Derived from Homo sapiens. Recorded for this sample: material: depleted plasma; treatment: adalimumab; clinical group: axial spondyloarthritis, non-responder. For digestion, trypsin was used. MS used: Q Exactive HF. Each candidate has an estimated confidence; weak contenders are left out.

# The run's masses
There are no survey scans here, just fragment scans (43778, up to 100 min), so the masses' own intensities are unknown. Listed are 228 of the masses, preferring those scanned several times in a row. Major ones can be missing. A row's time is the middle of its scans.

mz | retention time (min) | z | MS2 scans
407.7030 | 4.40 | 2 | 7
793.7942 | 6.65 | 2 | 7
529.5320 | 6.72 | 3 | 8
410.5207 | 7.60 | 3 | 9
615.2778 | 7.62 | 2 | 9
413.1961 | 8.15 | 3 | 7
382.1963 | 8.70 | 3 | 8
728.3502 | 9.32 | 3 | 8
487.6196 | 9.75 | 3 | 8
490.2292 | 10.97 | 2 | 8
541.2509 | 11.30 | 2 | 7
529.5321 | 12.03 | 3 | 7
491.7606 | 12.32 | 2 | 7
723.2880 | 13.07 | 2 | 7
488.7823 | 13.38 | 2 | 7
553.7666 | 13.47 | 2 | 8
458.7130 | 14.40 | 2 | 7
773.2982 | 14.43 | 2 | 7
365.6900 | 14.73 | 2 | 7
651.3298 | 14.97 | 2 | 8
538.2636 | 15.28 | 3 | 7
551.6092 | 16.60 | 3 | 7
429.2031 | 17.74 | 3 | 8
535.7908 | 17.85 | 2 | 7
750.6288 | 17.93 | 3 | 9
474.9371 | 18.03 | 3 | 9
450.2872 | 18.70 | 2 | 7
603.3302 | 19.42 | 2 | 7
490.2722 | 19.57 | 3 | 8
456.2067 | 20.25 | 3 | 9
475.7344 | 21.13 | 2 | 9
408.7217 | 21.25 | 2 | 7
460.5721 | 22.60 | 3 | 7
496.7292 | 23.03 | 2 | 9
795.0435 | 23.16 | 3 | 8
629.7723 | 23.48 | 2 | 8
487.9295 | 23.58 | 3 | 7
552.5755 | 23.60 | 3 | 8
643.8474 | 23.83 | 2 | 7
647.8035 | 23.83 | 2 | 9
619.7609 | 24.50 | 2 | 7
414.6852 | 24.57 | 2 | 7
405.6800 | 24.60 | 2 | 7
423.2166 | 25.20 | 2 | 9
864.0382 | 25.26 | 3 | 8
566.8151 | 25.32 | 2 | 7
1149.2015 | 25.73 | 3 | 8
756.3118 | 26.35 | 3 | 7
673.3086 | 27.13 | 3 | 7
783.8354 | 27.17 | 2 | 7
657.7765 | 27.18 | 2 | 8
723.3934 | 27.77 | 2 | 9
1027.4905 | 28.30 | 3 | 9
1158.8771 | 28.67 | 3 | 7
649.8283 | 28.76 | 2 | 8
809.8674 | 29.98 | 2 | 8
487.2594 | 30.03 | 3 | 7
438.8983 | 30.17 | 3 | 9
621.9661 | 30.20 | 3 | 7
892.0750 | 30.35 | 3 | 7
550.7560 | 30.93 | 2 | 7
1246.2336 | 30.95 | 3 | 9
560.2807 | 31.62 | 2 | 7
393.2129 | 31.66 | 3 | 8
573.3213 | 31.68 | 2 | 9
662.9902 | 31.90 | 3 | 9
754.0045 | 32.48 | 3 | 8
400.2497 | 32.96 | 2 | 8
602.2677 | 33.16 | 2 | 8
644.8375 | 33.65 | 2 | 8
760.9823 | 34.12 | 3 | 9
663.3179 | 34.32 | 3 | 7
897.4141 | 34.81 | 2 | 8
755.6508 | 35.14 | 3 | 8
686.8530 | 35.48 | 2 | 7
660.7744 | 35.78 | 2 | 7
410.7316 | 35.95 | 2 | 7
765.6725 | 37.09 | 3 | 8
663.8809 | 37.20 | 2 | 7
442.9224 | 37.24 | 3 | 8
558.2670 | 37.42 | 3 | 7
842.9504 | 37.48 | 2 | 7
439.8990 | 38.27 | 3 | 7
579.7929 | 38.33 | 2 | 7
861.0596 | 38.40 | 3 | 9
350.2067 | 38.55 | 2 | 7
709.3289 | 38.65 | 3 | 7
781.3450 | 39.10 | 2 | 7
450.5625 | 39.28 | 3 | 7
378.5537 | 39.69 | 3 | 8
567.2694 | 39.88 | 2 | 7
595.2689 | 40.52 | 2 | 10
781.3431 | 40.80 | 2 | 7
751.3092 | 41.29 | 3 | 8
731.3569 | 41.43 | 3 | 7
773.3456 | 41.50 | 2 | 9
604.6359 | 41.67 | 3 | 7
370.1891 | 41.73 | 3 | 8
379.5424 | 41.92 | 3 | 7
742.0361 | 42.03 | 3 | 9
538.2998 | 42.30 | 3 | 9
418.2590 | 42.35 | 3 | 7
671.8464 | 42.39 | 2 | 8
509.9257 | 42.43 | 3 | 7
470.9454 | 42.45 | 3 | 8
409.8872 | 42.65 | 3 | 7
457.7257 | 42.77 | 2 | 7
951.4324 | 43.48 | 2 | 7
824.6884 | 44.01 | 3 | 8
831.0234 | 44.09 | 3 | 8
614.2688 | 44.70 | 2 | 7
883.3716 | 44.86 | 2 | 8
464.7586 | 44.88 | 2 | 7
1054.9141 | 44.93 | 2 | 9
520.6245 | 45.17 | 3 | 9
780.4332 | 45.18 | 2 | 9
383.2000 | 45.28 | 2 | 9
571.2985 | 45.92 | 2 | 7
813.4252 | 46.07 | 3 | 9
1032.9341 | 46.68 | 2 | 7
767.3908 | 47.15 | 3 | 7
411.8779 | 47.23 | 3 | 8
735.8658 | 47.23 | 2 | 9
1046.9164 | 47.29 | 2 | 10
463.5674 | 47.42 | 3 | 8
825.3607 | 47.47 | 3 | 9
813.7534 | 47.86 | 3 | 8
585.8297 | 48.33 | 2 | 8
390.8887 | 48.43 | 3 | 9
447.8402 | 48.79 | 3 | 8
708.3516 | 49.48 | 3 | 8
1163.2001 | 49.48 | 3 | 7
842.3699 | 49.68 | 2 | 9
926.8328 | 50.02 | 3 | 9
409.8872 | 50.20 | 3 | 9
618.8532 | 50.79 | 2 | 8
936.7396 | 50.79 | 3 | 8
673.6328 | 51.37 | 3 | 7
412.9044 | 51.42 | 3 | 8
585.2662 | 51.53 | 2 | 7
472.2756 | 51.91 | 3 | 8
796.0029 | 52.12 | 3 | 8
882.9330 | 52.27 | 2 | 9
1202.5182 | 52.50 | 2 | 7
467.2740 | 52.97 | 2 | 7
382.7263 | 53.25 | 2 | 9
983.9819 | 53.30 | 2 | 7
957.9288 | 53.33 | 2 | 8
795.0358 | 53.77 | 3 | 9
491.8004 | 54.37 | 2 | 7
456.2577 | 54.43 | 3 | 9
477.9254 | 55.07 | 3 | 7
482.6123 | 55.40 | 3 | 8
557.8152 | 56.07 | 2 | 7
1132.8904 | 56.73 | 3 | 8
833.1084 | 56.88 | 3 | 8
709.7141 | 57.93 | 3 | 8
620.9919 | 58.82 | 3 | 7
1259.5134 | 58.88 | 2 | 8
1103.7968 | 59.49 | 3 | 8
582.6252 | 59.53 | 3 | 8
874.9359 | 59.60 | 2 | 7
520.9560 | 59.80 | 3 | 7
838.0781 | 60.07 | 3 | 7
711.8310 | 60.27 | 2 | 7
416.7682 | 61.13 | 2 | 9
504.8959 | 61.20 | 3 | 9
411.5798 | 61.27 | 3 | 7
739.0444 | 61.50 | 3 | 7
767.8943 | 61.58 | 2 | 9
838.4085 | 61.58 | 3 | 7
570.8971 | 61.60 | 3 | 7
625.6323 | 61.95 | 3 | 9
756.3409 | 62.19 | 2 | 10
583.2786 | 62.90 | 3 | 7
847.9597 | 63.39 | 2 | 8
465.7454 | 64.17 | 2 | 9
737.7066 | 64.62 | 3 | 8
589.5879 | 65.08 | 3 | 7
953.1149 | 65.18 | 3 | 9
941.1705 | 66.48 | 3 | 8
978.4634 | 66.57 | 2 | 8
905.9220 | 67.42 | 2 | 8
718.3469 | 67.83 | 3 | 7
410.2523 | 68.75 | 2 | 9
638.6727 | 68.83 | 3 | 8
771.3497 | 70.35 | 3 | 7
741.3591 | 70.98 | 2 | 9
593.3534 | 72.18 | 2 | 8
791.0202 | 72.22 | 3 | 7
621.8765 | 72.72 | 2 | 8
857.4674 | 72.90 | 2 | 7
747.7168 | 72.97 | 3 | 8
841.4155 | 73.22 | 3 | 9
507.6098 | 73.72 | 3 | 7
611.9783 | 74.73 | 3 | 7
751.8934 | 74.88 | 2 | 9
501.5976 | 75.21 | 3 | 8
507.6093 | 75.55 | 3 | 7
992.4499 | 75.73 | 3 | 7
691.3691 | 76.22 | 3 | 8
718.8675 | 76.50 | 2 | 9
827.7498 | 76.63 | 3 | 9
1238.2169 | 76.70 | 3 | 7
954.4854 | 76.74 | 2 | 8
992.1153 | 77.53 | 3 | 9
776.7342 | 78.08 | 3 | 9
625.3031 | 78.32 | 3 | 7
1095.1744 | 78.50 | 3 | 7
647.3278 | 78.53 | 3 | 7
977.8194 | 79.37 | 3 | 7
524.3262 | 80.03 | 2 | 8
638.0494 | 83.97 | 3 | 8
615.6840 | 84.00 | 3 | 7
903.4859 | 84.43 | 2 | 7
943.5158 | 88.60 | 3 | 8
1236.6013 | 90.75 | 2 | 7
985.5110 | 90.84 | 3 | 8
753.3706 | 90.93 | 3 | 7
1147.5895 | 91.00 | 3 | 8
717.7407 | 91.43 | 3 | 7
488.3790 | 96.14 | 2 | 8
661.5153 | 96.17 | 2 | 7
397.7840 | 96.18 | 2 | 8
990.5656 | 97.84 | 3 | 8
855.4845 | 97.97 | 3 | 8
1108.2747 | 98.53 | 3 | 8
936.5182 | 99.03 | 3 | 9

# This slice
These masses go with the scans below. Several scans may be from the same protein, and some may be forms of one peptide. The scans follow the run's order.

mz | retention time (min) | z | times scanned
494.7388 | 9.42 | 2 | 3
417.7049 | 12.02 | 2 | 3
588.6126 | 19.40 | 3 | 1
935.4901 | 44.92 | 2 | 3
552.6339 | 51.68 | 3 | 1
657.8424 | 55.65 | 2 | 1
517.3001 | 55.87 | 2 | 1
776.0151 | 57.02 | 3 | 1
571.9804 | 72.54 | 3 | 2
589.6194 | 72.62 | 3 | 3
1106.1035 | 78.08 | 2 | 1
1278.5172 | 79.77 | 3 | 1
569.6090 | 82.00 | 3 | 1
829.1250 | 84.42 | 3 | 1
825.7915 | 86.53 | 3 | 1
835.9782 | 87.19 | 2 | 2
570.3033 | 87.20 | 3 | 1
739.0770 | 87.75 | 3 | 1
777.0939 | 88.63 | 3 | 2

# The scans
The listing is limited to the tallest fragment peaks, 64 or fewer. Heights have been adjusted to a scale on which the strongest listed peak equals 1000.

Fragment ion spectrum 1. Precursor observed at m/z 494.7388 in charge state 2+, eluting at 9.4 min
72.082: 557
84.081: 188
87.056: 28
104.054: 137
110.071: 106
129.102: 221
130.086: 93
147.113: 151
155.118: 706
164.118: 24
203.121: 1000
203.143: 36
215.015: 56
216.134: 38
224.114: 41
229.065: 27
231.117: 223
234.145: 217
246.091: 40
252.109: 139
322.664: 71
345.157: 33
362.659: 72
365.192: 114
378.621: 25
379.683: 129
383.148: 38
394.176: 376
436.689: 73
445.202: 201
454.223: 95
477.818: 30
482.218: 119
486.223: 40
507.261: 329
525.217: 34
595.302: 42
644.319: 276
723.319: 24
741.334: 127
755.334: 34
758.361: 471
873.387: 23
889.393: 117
Candidate sequences: {"VMNHIC[Carbamidomethyl]SK": "high, 99%"}
Assigned peaks: 72.08: Imm-V | 84.08: Imm-K-17 | 87.06: Imm-N | 104.05: Imm-M | 110.07: Imm-H | 129.10: y(1)-18 | 130.09: y(1)-17 | 147.11: y(1) | 203.12: a(2) | 216.13: y(2)-18 | 224.11: int(NH-28) | 231.12: b(2) | 234.15: y(2) | 246.09: int(MN) | 252.11: int(NH) | 322.66: y(5)(2+) | 345.16: b(3) | 365.19: int(NHI) | 379.68: y(6)(2+) | 383.15: int(MNH) | 394.18: y(3) | 436.69: y(7)-17(2+) | 445.20: y(7)(2+) | 454.22: a(4) | 482.22: b(4) | 486.22: p-17(2+) | 507.26: y(4) | 595.30: b(5) | 644.32: y(5) | 741.33: y(6)-17 | 755.33: b(6) | 758.36: y(6)

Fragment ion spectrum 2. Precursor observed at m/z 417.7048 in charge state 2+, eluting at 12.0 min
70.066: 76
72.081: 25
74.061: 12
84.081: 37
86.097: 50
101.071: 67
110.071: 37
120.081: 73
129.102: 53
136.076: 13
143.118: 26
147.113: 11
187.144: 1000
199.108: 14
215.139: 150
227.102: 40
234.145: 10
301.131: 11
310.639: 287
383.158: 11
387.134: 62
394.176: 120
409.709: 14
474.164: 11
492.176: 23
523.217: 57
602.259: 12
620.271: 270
Candidate sequences: {"TLPEC[Carbamidomethyl]SK": "high, 99%"}
Assigned peaks: 70.07: Imm-P | 74.06: a(1) | 84.08: Imm-K-17 | 86.10: Imm-L/I | 129.10: y(1)-18 | 147.11: y(1) | 187.14: a(2) | 199.11: int(PE-28) | 215.14: b(2) | 227.10: int(PE) | 234.15: y(2) | 310.64: y(5)(2+) | 387.13: int(PEC[Carbamidomethyl]) | 394.18: y(3) | 474.16: int(PEC[Carbamidomethyl]S) | 523.22: y(4) | 602.26: y(5)-18 | 620.27: y(5)

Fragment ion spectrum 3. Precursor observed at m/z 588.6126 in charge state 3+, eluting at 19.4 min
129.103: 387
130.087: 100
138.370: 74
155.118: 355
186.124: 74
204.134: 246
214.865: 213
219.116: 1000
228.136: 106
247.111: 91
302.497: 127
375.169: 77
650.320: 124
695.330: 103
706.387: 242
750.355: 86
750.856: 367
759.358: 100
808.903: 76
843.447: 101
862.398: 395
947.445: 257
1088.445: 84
Candidate sequences: {"M[Oxidation]VQQ[Deamidated]EC[Carbamidomethyl]KHFQNLGK": "medium, 80%"}
Assigned peaks: 129.10: y(1)-18 | 130.09: y(1)-17 | 186.12: y(2)-18 | 204.13: y(2) | 219.12: a(2) | 228.14: int(VQ) | 247.11: b(2) | 375.17: b(3) | 695.33: y(11)(2+) | 706.39: y(6) | 750.36: y(12)-18(2+) | 750.86: y(12)-17(2+) | 759.36: y(12)(2+) | 808.90: y(13)(2+) | 843.45: y(7)

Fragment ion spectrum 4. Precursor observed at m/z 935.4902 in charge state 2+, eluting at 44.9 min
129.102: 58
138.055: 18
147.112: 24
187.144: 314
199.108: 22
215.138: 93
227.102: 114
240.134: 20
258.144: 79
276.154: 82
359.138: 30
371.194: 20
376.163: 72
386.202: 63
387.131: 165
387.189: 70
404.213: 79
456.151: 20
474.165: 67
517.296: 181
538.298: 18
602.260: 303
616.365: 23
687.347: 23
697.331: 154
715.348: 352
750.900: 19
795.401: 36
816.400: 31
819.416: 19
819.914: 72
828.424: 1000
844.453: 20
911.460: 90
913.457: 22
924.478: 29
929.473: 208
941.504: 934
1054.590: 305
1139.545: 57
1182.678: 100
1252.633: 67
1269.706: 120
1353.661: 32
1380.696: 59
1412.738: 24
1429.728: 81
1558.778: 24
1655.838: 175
Relative to scan 2, the neutral mass is about 1035.57 Da heavier. The peaks in common include scan 2's b(2) and y(1). Moved by the same mass, divided by the ion's charge: scan 2's y(2) to 1269.71 (y(11) here), y(3) to 1429.73 (y(12) here), y(4) to 1558.78 (y(13) here), y(5) to 1655.84 (y(14) here), y(5)(2+) to 828.42 (y(14)(2+) here).
Candidate sequences: {"TLPEC[Carbamidomethyl]SKLPNNVLQEK": "high, 99%"}
Assigned peaks: 129.10: y(1)-18 | 147.11: y(1) | 187.14: a(2) | 199.11: int(PE-28) | 215.14: b(2) | 227.10: int(PE) | 258.14: y(2)-18 | 276.15: y(2) | 371.19: int(LQE) | 376.16: int(C[Carbamidomethyl]SK) | 386.20: y(3)-18 | 387.13: int(PEC[Carbamidomethyl]) | 387.19: y(3)-17 | 404.21: y(3) | 474.17: int(PEC[Carbamidomethyl]S) | 517.30: y(4) | 538.30: int(PNNVL) | 602.26: int(PEC[Carbamidomethyl]SK) | 616.37: y(5) | 816.40: b(7) | 819.42: y(14)-18(2+) | 819.91: y(14)-17(2+) | 828.42: y(14)(2+) | 844.45: y(7) | 911.46: b(8)-18 | 924.48: y(8)-17 | 929.47: b(8) | 941.50: y(8) | 1054.59: y(9) | 1182.68: y(10) | 1269.71: y(11) | 1353.66: b(12) | 1429.73: y(12) | 1558.78: y(13) | 1655.84: y(14)

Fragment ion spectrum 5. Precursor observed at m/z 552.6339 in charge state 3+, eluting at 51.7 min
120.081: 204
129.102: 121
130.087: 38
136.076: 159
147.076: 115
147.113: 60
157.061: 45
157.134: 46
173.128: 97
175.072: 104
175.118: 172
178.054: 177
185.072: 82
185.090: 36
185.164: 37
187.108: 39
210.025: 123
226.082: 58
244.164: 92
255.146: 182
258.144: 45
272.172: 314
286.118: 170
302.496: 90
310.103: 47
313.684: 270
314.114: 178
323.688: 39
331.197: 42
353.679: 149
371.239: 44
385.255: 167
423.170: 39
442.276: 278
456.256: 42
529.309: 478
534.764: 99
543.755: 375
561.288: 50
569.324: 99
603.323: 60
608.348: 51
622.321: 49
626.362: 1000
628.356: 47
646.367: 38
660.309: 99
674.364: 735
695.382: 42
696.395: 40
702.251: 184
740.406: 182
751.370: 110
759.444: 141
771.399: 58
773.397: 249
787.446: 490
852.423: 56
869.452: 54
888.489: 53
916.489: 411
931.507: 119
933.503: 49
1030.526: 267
Candidate sequences: {"ALRDFALQ[Deamidated]NPSAVPR": "high, 99%"}
Assigned peaks: 120.08: Imm-F | 157.13: a(2) | 175.12: y(1) | 185.09: int(PS) | 255.15: y(2)-17 | 258.14: int(SAV) | 272.17: y(2) | 313.68: y(6)(2+) | 371.24: y(3) | 442.28: y(4) | 456.26: b(4) | 529.31: y(5) | 603.32: b(5) | 608.35: y(6)-18 | 626.36: y(6) | 646.37: a(6) | 674.36: b(6) | 740.41: y(7) | 787.45: b(7) | 852.42: y(8)-17 | 869.45: y(8) | 888.49: a(8) | 916.49: b(8) | 1030.53: b(9)

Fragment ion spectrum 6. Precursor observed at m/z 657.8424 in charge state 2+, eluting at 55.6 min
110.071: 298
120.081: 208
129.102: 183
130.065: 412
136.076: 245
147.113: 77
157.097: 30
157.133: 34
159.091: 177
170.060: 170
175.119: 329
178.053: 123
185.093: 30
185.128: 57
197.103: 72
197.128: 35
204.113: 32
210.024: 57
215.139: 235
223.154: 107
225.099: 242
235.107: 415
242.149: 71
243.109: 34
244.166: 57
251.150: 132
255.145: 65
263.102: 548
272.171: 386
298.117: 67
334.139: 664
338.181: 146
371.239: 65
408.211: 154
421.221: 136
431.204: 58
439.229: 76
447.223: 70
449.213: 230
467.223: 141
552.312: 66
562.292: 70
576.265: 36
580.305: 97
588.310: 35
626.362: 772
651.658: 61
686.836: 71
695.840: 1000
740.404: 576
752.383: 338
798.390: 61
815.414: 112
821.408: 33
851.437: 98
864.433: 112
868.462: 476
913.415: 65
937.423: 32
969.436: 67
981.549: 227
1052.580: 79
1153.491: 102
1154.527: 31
Compared with scan 5, this peptide measures about 341.21 Da lighter. Recurring here: that scan's y(1), y(2), y(3), y(6) and y(7).
Candidate sequences: {"DFALQNPSAVPR": "high, 99%"}
Assigned peaks: 120.08: Imm-F | 157.10: int(PS-28) | 157.13: int(AL-28) | 175.12: y(1) | 185.09: int(PS) | 185.13: int(AL) | 197.13: int(VP) | 235.11: a(2) | 242.15: int(LQ) | 243.11: int(QN) | 255.15: y(2)-17 | 263.10: b(2) | 272.17: y(2) | 334.14: b(3) | 371.24: y(3) | 447.22: b(4) | 626.36: y(6) | 740.40: y(7) | 851.44: y(8)-17 | 868.46: y(8) | 981.55: y(9) | 1052.58: y(10)

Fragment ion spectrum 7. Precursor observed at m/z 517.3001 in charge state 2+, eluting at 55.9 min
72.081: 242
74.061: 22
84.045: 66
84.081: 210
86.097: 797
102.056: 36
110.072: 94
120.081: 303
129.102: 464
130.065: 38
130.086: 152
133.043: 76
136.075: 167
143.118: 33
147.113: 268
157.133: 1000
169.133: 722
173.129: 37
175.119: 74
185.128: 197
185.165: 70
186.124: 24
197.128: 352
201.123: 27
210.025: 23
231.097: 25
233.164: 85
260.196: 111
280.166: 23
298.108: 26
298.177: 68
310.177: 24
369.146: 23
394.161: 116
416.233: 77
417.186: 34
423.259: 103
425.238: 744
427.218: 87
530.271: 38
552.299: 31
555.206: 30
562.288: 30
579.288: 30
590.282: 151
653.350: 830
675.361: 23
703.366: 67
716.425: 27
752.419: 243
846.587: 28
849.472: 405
Candidate sequences: {"AIPVTQ[Deamidated]YLK": "high, 99%"}
Assigned peaks: 72.08: Imm-V | 74.06: Imm-T | 84.08: Imm-K-17 | 86.10: Imm-L/I | 129.10: y(1)-18 | 130.09: y(1)-17 | 136.08: Imm-Y | 147.11: y(1) | 157.13: a(2) | 169.13: int(PV-28) | 173.13: int(VT-28) | 185.13: b(2) | 197.13: int(PV) | 201.12: int(VT) | 231.10: int(TQ[Deamidated]) | 260.20: y(2) | 280.17: int(PVT-18) | 298.18: int(PVT) | 394.16: int(TQ[Deamidated]Y) | 416.23: y(7)-18(2+) | 423.26: y(3) | 425.24: y(7)(2+) | 427.22: int(PVTQ[Deamidated]) | 552.30: y(4) | 590.28: int(PVTQ[Deamidated]Y) | 653.35: y(5) | 703.37: int(PVTQ[Deamidated]YL) | 752.42: y(6) | 849.47: y(7)

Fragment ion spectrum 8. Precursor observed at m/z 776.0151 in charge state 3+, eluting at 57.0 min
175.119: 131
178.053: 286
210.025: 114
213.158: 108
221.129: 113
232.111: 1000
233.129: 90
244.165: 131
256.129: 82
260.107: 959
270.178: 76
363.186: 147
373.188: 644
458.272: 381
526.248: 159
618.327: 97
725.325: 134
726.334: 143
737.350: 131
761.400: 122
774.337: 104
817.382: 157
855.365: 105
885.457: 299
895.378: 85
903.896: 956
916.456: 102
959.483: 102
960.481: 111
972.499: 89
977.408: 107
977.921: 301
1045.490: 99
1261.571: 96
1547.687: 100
Candidate sequences: {"C[Carbamidomethyl]VLFPYGGC[Carbamidomethyl]QGN[Deamidated]GNKFYSEK": "low, 50%", "C[Carbamidomethyl]VLFPYGGC[Carbamidomethyl]QGNGN[Deamidated]KFYSEK": "very low, 20%", "C[Carbamidomethyl]VLFPYGGC[Carbamidomethyl]Q[Deamidated]GNGNKFYSEK": "very low, 15%"}
The peaks do not settle the modification site.
Assigned peaks (top candidate): 213.16: int(VL) | 232.11: a(2) | 260.11: b(2) | 363.19: y(3) | 373.19: b(3) | 526.25: y(4) | 855.37: y(15)(2+) | 895.38: y(16)-17(2+) | 903.90: y(16)(2+) | 977.41: y(17)(2+)

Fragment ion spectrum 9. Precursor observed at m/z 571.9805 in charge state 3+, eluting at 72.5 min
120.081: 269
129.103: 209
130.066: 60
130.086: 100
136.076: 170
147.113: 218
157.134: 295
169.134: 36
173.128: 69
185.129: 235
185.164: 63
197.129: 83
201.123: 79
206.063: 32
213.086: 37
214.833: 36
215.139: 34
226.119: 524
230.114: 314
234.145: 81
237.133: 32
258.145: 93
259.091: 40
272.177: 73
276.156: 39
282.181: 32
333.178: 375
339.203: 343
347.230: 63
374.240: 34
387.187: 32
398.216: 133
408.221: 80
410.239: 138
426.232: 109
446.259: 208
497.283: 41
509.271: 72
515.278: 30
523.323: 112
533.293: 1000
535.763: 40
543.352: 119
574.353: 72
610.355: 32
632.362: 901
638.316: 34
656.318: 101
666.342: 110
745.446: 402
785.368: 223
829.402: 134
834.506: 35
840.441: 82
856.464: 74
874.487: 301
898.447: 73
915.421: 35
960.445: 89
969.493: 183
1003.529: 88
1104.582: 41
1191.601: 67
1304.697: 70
Candidate sequences: {"IAPQLSTEELVSLGEK": "high, 99%"}
Assigned peaks: 129.10: y(1)-18 | 130.07: y(2)-17(2+) | 130.09: y(1)-17 | 147.11: y(1) | 157.13: a(2) | 173.13: int(LS-28) | 185.13: b(2) | 201.12: int(LS) | 226.12: int(PQ) | 258.15: y(2)-18 | 259.09: int(EE) | 276.16: y(2) | 282.18: b(3) | 333.18: y(3) | 339.20: int(PQL) | 387.19: int(SLGE) | 410.24: b(4) | 426.23: int(PQLS) | 446.26: y(4) | 515.28: y(5)-18 | 523.32: b(5) | 533.29: y(5) | 610.36: b(6) | 632.36: y(6) | 745.45: y(7) | 840.44: b(8) | 874.49: y(8) | 969.49: b(9) | 1003.53: y(9) | 1104.58: y(10) | 1191.60: y(11) | 1304.70: y(12)

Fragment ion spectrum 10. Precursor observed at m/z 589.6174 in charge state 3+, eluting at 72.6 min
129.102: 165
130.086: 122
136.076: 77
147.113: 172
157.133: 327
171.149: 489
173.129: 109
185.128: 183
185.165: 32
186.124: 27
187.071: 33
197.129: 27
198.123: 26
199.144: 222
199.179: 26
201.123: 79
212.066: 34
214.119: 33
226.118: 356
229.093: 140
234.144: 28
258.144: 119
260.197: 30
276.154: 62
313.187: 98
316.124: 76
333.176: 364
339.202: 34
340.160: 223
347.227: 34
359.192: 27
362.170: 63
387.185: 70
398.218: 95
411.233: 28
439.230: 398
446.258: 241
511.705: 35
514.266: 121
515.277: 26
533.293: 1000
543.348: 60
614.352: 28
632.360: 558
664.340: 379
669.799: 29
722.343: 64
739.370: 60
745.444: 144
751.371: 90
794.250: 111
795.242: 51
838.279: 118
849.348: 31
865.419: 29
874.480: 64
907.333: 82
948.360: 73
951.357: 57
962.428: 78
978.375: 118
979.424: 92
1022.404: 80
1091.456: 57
Compared with scan 9, the neutral mass is about 52.91 Da heavier. The peaks in common include that scan's y(1), y(2), y(3), y(4), y(5), y(6), y(7) and y(8). Shifted by that mass: scan 9's b(9) to 1022.40.
Candidate sequences: {"IAPQLSTEELVSLGEK, carrying an iron(III) ion in place of three protons (+52.911 Da) at an undetermined site": "fairly high, 90%"}
Assigned peaks: 129.10: y(1)-18 | 130.09: y(1)-17 | 147.11: y(1) | 157.13: a(2) | 173.13: int(LS-28) | 185.13: b(2) | 187.07: int(GE) | 198.12: int(PQ-28) | 201.12: int(LS) | 226.12: int(PQ) | 258.14: y(2)-18 | 276.15: y(2) | 333.18: y(3) | 339.20: int(PQL) | 387.19: int(SLGE) | 446.26: y(4) | 515.28: y(5)-18 | 533.29: y(5) | 614.35: y(6)-18 | 632.36: y(6) | 745.44: y(7) | 874.48: y(8) | 1022.40: b(9)

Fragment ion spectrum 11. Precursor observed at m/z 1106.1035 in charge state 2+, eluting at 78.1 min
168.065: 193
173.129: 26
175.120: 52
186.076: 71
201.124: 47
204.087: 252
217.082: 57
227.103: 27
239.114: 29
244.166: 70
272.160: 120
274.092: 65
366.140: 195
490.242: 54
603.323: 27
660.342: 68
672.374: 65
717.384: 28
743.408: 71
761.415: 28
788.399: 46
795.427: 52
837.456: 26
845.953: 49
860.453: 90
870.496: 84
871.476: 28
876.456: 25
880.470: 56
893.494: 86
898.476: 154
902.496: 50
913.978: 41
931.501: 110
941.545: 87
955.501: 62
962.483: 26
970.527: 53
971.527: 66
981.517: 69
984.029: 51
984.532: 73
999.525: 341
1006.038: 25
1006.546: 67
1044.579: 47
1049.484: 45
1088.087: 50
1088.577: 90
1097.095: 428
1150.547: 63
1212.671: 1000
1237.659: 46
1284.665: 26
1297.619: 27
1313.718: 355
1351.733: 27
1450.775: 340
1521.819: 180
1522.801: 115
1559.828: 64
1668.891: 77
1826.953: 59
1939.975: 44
Candidate sequences: {"SLALGTFAHTPALASLGLSNNR": "fairly high, 90%"}
Assigned peaks: 173.13: a(2) | 175.12: y(1) | 201.12: b(2) | 239.11: int(HT) | 244.17: a(3) | 272.16: b(3) | 490.24: y(4) | 603.32: y(5) | 660.34: y(6) | 672.37: b(7)-18 | 717.38: y(14)-17(2+) | 743.41: b(8)-18 | 761.42: b(8) | 860.45: y(8) | 876.46: y(17)-18(2+) | 880.47: b(9)-18 | 898.48: b(9) | 913.98: y(18)(2+) | 931.50: y(9) | 970.53: y(19)(2+) | 971.53: a(10) | 981.52: b(10)-18 | 999.53: b(10) | 1006.04: y(20)(2+) | 1044.58: y(10) | 1097.10: p-18(2+) | 1212.67: y(12) | 1313.72: y(13) | 1351.73: b(14) | 1450.78: y(14) | 1521.82: y(15) | 1668.89: y(16) | 1826.95: y(18)

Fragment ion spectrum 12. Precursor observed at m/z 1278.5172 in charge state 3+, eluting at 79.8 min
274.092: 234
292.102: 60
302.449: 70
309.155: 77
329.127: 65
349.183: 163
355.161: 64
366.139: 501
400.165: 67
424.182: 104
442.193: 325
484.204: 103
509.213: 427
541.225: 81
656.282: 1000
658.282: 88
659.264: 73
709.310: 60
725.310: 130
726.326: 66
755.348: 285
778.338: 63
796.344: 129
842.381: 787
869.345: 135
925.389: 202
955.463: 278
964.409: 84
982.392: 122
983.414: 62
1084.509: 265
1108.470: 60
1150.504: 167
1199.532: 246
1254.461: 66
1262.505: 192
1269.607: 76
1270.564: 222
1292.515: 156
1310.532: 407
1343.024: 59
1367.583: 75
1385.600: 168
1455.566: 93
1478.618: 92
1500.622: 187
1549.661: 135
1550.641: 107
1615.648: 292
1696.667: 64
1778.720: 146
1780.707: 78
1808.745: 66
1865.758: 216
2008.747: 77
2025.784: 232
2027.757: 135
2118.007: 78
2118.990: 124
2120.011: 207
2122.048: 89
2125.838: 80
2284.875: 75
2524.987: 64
Candidate sequences: {"ADPGTPGEAEGPAC[Carbamidomethyl]PAAC[Carbamidomethyl]VC[Carbamidomethyl]SYDDDADELSVFC[Carbamidomethyl]SSR": "high, 99%"}
Assigned peaks: 329.13: int(PAC[Carbamidomethyl]) | 349.18: y(3) | 355.16: int(PGEA) | 400.17: int(AC[Carbamidomethyl]PA) | 424.18: b(5)-18 | 442.19: b(5) | 484.20: int(PGEAE) | 509.21: y(4) | 541.23: int(PGEAEG) | 656.28: y(5) | 659.26: int(PAAC[Carbamidomethyl]VC[Carbamidomethyl]) | 725.31: b(8) | 755.35: y(6) | 778.34: b(9)-18 | 796.34: b(9) | 842.38: y(7) | 925.39: b(10) | 955.46: y(8) | 964.41: b(11)-18 | 1084.51: y(9) | 1150.50: b(13) | 1199.53: y(10) | 1262.51: y(22)(2+) | 1270.56: y(11) | 1292.52: b(14)-18 | 1310.53: b(14) | 1367.58: y(12)-18 | 1385.60: y(12) | 1478.62: b(16) | 1500.62: y(13) | 1549.66: b(17) | 1615.65: y(14) | 1696.67: y(31)(2+) | 1778.72: y(15) | 1808.75: b(19) | 1865.76: y(16) | 2008.75: y(17)-17 | 2025.78: y(17) | 2284.88: y(19)

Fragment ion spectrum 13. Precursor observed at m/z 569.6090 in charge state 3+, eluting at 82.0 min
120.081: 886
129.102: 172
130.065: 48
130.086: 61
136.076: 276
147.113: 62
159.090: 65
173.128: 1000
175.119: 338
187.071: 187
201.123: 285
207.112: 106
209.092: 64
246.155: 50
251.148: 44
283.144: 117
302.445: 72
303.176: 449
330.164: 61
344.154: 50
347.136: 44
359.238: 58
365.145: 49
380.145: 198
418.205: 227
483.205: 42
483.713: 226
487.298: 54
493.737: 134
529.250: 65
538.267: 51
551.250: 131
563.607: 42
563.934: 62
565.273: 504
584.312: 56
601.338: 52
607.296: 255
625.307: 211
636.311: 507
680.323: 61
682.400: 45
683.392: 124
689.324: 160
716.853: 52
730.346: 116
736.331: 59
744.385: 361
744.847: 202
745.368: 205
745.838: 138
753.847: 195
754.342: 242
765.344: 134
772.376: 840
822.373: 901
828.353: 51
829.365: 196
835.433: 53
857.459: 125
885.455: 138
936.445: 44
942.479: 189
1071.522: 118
Candidate sequences: {"SLEYLDLSFNQIAR plus a potassium ion in place of a proton (+37.956 Da), site not determined": "fairly high, 90%"}
Assigned peaks: 120.08: Imm-F | 136.08: Imm-Y | 173.13: a(2) | 175.12: y(1) | 201.12: b(2) | 246.16: y(2) | 330.16: b(3) | 359.24: y(3) | 487.30: y(4) | 551.25: y(9)(2+) | 563.61: p-18(3+) | 563.93: p-17(3+) | 584.31: y(5)-17 | 601.34: y(5) | 680.32: y(11)-18(2+) | 689.32: y(11)(2+) | 744.85: y(12)-18(2+) | 753.85: y(12)(2+) | 835.43: y(7)

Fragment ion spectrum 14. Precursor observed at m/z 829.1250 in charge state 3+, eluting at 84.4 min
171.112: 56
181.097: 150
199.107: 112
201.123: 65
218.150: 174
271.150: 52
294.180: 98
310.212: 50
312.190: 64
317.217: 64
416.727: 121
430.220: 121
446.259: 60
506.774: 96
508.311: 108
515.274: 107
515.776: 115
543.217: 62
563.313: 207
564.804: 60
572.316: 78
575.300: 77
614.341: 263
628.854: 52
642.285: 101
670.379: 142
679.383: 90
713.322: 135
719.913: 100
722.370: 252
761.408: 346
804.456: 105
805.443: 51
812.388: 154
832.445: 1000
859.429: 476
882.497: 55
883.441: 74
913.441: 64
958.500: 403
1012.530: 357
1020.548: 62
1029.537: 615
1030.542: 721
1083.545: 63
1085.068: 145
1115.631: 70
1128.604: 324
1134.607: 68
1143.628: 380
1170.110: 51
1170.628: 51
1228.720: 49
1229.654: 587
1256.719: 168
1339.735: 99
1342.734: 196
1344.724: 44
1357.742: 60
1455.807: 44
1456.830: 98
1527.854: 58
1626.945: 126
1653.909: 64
Candidate sequences: {"RNPFVFAPTLLTVAVHFEEVAK": "high, 99%"}
Assigned peaks: 171.11: int(VA) | 181.10: int(PT-18) | 199.11: int(PT) | 201.12: y(2)-17 | 218.15: y(2) | 271.15: b(2) | 294.18: int(PTL-18) | 312.19: int(PTL) | 317.22: y(3) | 416.73: b(7)(2+) | 430.22: y(7)(2+) | 446.26: y(4) | 506.77: b(9)-18(2+) | 515.27: b(4) | 515.78: b(9)(2+) | 543.22: int(HFEE) | 563.31: b(10)-18(2+) | 564.80: y(10)(2+) | 572.32: b(10)(2+) | 575.30: y(5) | 614.34: b(5) | 628.85: b(11)(2+) | 670.38: b(12)-18(2+) | 679.38: b(12)(2+) | 719.91: b(13)-18(2+) | 722.37: y(6) | 761.41: b(6) | 832.45: b(7) | 859.43: y(7) | 882.50: b(16)(2+) | 958.50: y(8) | 1012.53: b(9)-18 | 1020.55: b(18)(2+) | 1029.54: y(9) | 1030.54: b(9) | 1085.07: b(19)(2+) | 1115.63: a(10) | 1128.60: y(10) | 1134.61: b(20)(2+) | 1143.63: b(10) | 1170.11: b(21)(2+) | 1228.72: a(11) | 1229.65: y(11) | 1256.72: b(11) | 1339.74: b(12)-18 | 1342.73: y(12) | 1357.74: b(12) | 1455.81: y(13) | 1456.83: b(13) | 1527.85: b(14) | 1626.95: b(15) | 1653.91: y(15)

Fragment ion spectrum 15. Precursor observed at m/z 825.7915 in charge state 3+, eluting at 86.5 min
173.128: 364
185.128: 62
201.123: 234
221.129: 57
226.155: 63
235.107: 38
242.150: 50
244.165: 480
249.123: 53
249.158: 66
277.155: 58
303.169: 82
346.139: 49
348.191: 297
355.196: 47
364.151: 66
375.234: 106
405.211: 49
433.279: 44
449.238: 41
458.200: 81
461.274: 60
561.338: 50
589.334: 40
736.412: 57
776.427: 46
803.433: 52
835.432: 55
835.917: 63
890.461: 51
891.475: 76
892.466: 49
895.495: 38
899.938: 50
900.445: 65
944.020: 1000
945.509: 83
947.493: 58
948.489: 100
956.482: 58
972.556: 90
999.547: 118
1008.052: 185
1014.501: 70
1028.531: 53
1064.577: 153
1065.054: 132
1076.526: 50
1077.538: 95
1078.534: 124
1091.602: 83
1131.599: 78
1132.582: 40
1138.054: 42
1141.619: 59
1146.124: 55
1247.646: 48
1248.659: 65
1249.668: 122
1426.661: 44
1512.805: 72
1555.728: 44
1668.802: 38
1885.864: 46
Candidate sequences: {"LAYLQPALFSGLAELRELDLSR": "fairly high, 90%"}
Assigned peaks: 185.13: b(2) | 242.15: int(GLA) | 348.19: b(3) | 375.23: y(3) | 405.21: int(YLQ) | 433.28: a(4) | 461.27: b(4) | 589.33: b(5) | 803.43: y(14)(2+) | 895.50: y(16)(2+) | 944.02: y(17)(2+) | 1008.05: y(18)(2+) | 1146.12: y(20)(2+)
Further peaks fit a co-eluting peptide: SLFTDLEAENDVLHC[Carbamidomethyl]VAFAVPK/3 at m/z 825.75, with 201.12: b(2) | 244.17: y(2) | 449.24: b(4) | 561.34: y(5) | 891.48: y(8) | 1028.53: y(9) | 1141.62: y(10)

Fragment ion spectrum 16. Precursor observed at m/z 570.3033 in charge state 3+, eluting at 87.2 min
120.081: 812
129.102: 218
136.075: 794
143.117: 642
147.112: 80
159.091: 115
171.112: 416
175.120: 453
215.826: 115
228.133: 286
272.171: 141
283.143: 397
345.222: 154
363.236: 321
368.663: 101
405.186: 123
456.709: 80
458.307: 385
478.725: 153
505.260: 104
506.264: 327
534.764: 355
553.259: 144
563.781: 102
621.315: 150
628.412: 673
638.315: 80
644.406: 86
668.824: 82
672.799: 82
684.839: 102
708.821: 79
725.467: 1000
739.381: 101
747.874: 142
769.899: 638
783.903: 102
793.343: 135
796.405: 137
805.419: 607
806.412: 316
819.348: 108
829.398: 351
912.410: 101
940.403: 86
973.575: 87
Candidate sequences: {"VAGLLEDTFPGLLGLR with a calcium ion in place of two protons (+37.947 Da) (unlocalised)": "fairly high, 90%"}
Assigned peaks: 120.08: Imm-F | 143.12: a(2) | 171.11: b(2) | 175.12: y(1) | 228.13: b(3) | 345.22: y(3) | 363.24: y(7)(2+) | 458.31: y(4) | 563.78: y(10)(2+) | 628.41: y(6) | 684.84: y(12)(2+) | 725.47: y(7) | 769.90: y(14)(2+) | 796.41: y(15)-18(2+) | 805.42: y(15)(2+) | 819.35: b(8)-18 | 973.58: y(9)

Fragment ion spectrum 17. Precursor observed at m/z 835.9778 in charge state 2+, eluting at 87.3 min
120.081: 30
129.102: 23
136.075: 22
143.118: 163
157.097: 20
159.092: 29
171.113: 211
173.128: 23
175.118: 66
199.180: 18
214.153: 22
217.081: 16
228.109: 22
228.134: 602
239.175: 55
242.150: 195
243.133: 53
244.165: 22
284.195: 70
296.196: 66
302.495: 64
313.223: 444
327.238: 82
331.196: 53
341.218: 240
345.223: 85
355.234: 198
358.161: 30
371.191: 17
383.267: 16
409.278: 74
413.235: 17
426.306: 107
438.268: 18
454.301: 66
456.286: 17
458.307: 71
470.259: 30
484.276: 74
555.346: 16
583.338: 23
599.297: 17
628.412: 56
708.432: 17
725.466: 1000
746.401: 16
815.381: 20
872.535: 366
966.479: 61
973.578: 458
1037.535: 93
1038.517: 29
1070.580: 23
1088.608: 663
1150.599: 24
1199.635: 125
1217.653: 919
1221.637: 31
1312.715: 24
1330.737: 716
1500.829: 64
Compared with scan 16, this peptide measures about 37.95 Da lighter. Recurring here: that scan's b(2), b(3), y(1), y(3), y(4), y(6), y(7) and y(9).
Candidate sequences: {"VAGLLEDTFPGLLGLR": "high, 99%"}
Assigned peaks: 120.08: Imm-F | 143.12: a(2) | 171.11: b(2) | 175.12: y(1) | 217.08: int(DT) | 228.13: b(3) | 242.15: int(AGL) | 243.13: int(LE) | 284.20: int(GLL) | 313.22: a(4) | 341.22: b(4) | 345.22: y(3) | 355.23: int(AGLL) | 358.16: int(LED) | 413.24: int(GLLE) | 426.31: a(5) | 438.27: int(PGLLG) | 454.30: b(5) | 458.31: y(4) | 555.35: a(6) | 583.34: b(6) | 628.41: y(6) | 708.43: y(7)-17 | 725.47: y(7) | 872.54: y(8) | 973.58: y(9) | 1088.61: y(10) | 1199.64: y(11)-18 | 1217.65: y(11) | 1312.72: y(12)-18 | 1330.74: y(12) | 1500.83: y(14)

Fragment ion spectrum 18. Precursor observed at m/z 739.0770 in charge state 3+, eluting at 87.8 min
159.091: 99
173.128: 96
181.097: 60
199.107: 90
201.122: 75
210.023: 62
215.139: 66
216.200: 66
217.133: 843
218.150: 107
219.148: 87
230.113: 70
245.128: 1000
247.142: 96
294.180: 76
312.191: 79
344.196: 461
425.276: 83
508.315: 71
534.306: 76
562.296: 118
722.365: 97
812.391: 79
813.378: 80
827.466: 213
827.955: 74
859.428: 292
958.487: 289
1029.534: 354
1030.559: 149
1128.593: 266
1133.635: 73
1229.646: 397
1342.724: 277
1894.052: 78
Relative to scan 14, this peptide measures about 270.14 Da lighter. Recurring here: that scan's y(2), y(6), y(7), y(8), y(9), y(10), y(11) and y(12). Moved by the same mass: that scan's b(4) to 245.13 (b(2) here), b(5) to 344.20 (b(3) here), b(7) to 562.30 (b(5) here).
Candidate sequences: {"PFVFAPTLLTVAVHFEEVAK": "high, 99%"}
Assigned peaks: 181.10: int(PT-18) | 199.11: int(PT) | 201.12: y(2)-17 | 215.14: int(TL) | 217.13: a(2) | 218.15: y(2) | 219.15: int(FV-28) | 245.13: b(2) | 247.14: int(FV) | 294.18: int(PTL-18) | 312.19: int(PTL) | 344.20: b(3) | 425.28: int(PTLL) | 534.31: a(5) | 562.30: b(5) | 722.37: y(6) | 827.47: y(15)(2+) | 859.43: y(7) | 958.49: y(8) | 1029.53: y(9) | 1128.59: y(10) | 1229.65: y(11) | 1342.72: y(12)

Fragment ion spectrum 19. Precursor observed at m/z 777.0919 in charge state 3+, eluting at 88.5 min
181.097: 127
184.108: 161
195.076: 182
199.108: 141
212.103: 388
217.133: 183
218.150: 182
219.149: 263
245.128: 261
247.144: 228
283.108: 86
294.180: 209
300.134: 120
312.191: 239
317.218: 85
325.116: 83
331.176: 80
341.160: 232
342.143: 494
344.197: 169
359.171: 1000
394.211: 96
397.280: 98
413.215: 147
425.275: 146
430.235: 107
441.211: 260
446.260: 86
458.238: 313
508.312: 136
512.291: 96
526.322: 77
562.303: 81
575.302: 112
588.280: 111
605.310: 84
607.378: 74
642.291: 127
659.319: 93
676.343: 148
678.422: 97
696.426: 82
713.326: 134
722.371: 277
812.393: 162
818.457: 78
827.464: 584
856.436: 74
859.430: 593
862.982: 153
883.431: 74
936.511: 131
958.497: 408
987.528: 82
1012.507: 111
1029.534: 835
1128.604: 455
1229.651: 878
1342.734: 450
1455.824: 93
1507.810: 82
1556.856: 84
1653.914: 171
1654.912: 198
Compared with scan 18, this peptide measures about 114.04 Da heavier. Shared peaks include that scan's y(6), y(7), y(8), y(9), y(10), y(11), y(12) and y(15)(2+). Moved by the same mass: that scan's b(2) to 359.17 (b(3) here), b(3) to 458.24 (b(4) here), b(5) to 676.34 (b(6) here).
Candidate sequences: {"NPFVFAPTLLTVAVHFEEVAK": "high, 99%"}
Assigned peaks: 181.10: int(PT-18) | 184.11: a(2) | 195.08: b(2)-17 | 199.11: int(PT) | 212.10: b(2) | 217.13: int(PF-28) | 218.15: y(2) | 219.15: int(FV-28) | 245.13: int(PF) | 247.14: int(FV) | 294.18: int(PTL-18) | 312.19: int(PTL) | 317.22: y(3) | 331.18: a(3) | 341.16: b(3)-18 | 342.14: b(3)-17 | 344.20: int(PFV) | 359.17: b(3) | 394.21: int(FVF) | 425.28: int(PTLL) | 441.21: b(4)-17 | 446.26: y(4) | 458.24: b(4) | 526.32: int(PTLLT) | 562.30: int(PFVFA) | 575.30: y(5) | 588.28: b(5)-17 | 605.31: b(5) | 659.32: b(6)-17 | 676.34: b(6) | 722.37: y(6) | 818.46: y(15)-18(2+) | 827.46: y(15)(2+) | 856.44: b(8)-18 | 859.43: y(7) | 862.98: y(16)(2+) | 936.51: y(17)(2+) | 958.50: y(8) | 987.53: b(9) | 1012.51: y(9)-17 | 1029.53: y(9) | 1128.60: y(10) | 1229.65: y(11) | 1342.73: y(12) | 1455.82: y(13) | 1556.86: y(14) | 1653.91: y(15) | 1654.91: y(15) M+1

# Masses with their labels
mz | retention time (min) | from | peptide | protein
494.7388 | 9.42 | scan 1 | VMNHIC[Carbamidomethyl]SK | AFM
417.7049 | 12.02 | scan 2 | TLPEC[Carbamidomethyl]SK | AFM
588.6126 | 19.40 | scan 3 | M[Oxidation]VQQ[Deamidated]EC[Carbamidomethyl]KHFQNLGK (uncertain) | AFM, if the peptide is right
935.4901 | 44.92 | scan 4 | TLPEC[Carbamidomethyl]SKLPNNVLQEK | AFM
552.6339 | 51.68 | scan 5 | ALRDFALQ[Deamidated]NPSAVPR | IGFALS
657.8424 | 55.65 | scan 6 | DFALQNPSAVPR | IGFALS
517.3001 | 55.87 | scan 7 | AIPVTQ[Deamidated]YLK | AFM
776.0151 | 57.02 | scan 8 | C[Carbamidomethyl]VLFPYGGC[Carbamidomethyl]QGN[Deamidated]GNKFYSEK (site uncertain) | AMBP
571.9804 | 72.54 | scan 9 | IAPQLSTEELVSLGEK | AFM
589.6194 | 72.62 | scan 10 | IAPQLSTEELVSLGEK with an iron(III) ion in place of three protons (+52.911 Da); the site is not settled | AFM
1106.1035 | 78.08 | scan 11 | SLALGTFAHTPALASLGLSNNR | IGFALS
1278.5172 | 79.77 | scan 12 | ADPGTPGEAEGPAC[Carbamidomethyl]PAAC[Carbamidomethyl]VC[Carbamidomethyl]SYDDDADELSVFC[Carbamidomethyl]SSR | IGFALS
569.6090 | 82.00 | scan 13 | SLEYLDLSFNQIAR with a potassium ion in place of a proton (+37.956 Da); the site is not settled | LUM
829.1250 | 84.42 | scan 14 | RNPFVFAPTLLTVAVHFEEVAK | AFM
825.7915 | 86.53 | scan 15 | LAYLQPALFSGLAELRELDLSR | IGFALS
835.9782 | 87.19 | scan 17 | VAGLLEDTFPGLLGLR | IGFALS
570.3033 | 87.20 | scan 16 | VAGLLEDTFPGLLGLR plus a calcium ion in place of two protons (+37.947 Da), site not determined | IGFALS
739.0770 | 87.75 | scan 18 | PFVFAPTLLTVAVHFEEVAK | AFM
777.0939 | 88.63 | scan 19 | NPFVFAPTLLTVAVHFEEVAK | AFM

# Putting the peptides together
- Scans 1, 2, 4, 7, 9, 10, 14, 18 and 19: 8 peptides of Afamin (AFM, P43652). These scans cover residues 82-97, 169-190, 206-214, 284-291 and 438-453 of its 599 residues. Scan 3 may belong here too.
- Scans 5, 6, 11, 12, 15, 16 and 17: 6 peptides of Insulin-like growth factor-binding protein complex acid labile subunit (IGFALS, P35858). These scans cover residues 28-63, 136-157, 206-227, 278-293 and 546-560 of its 605 residues.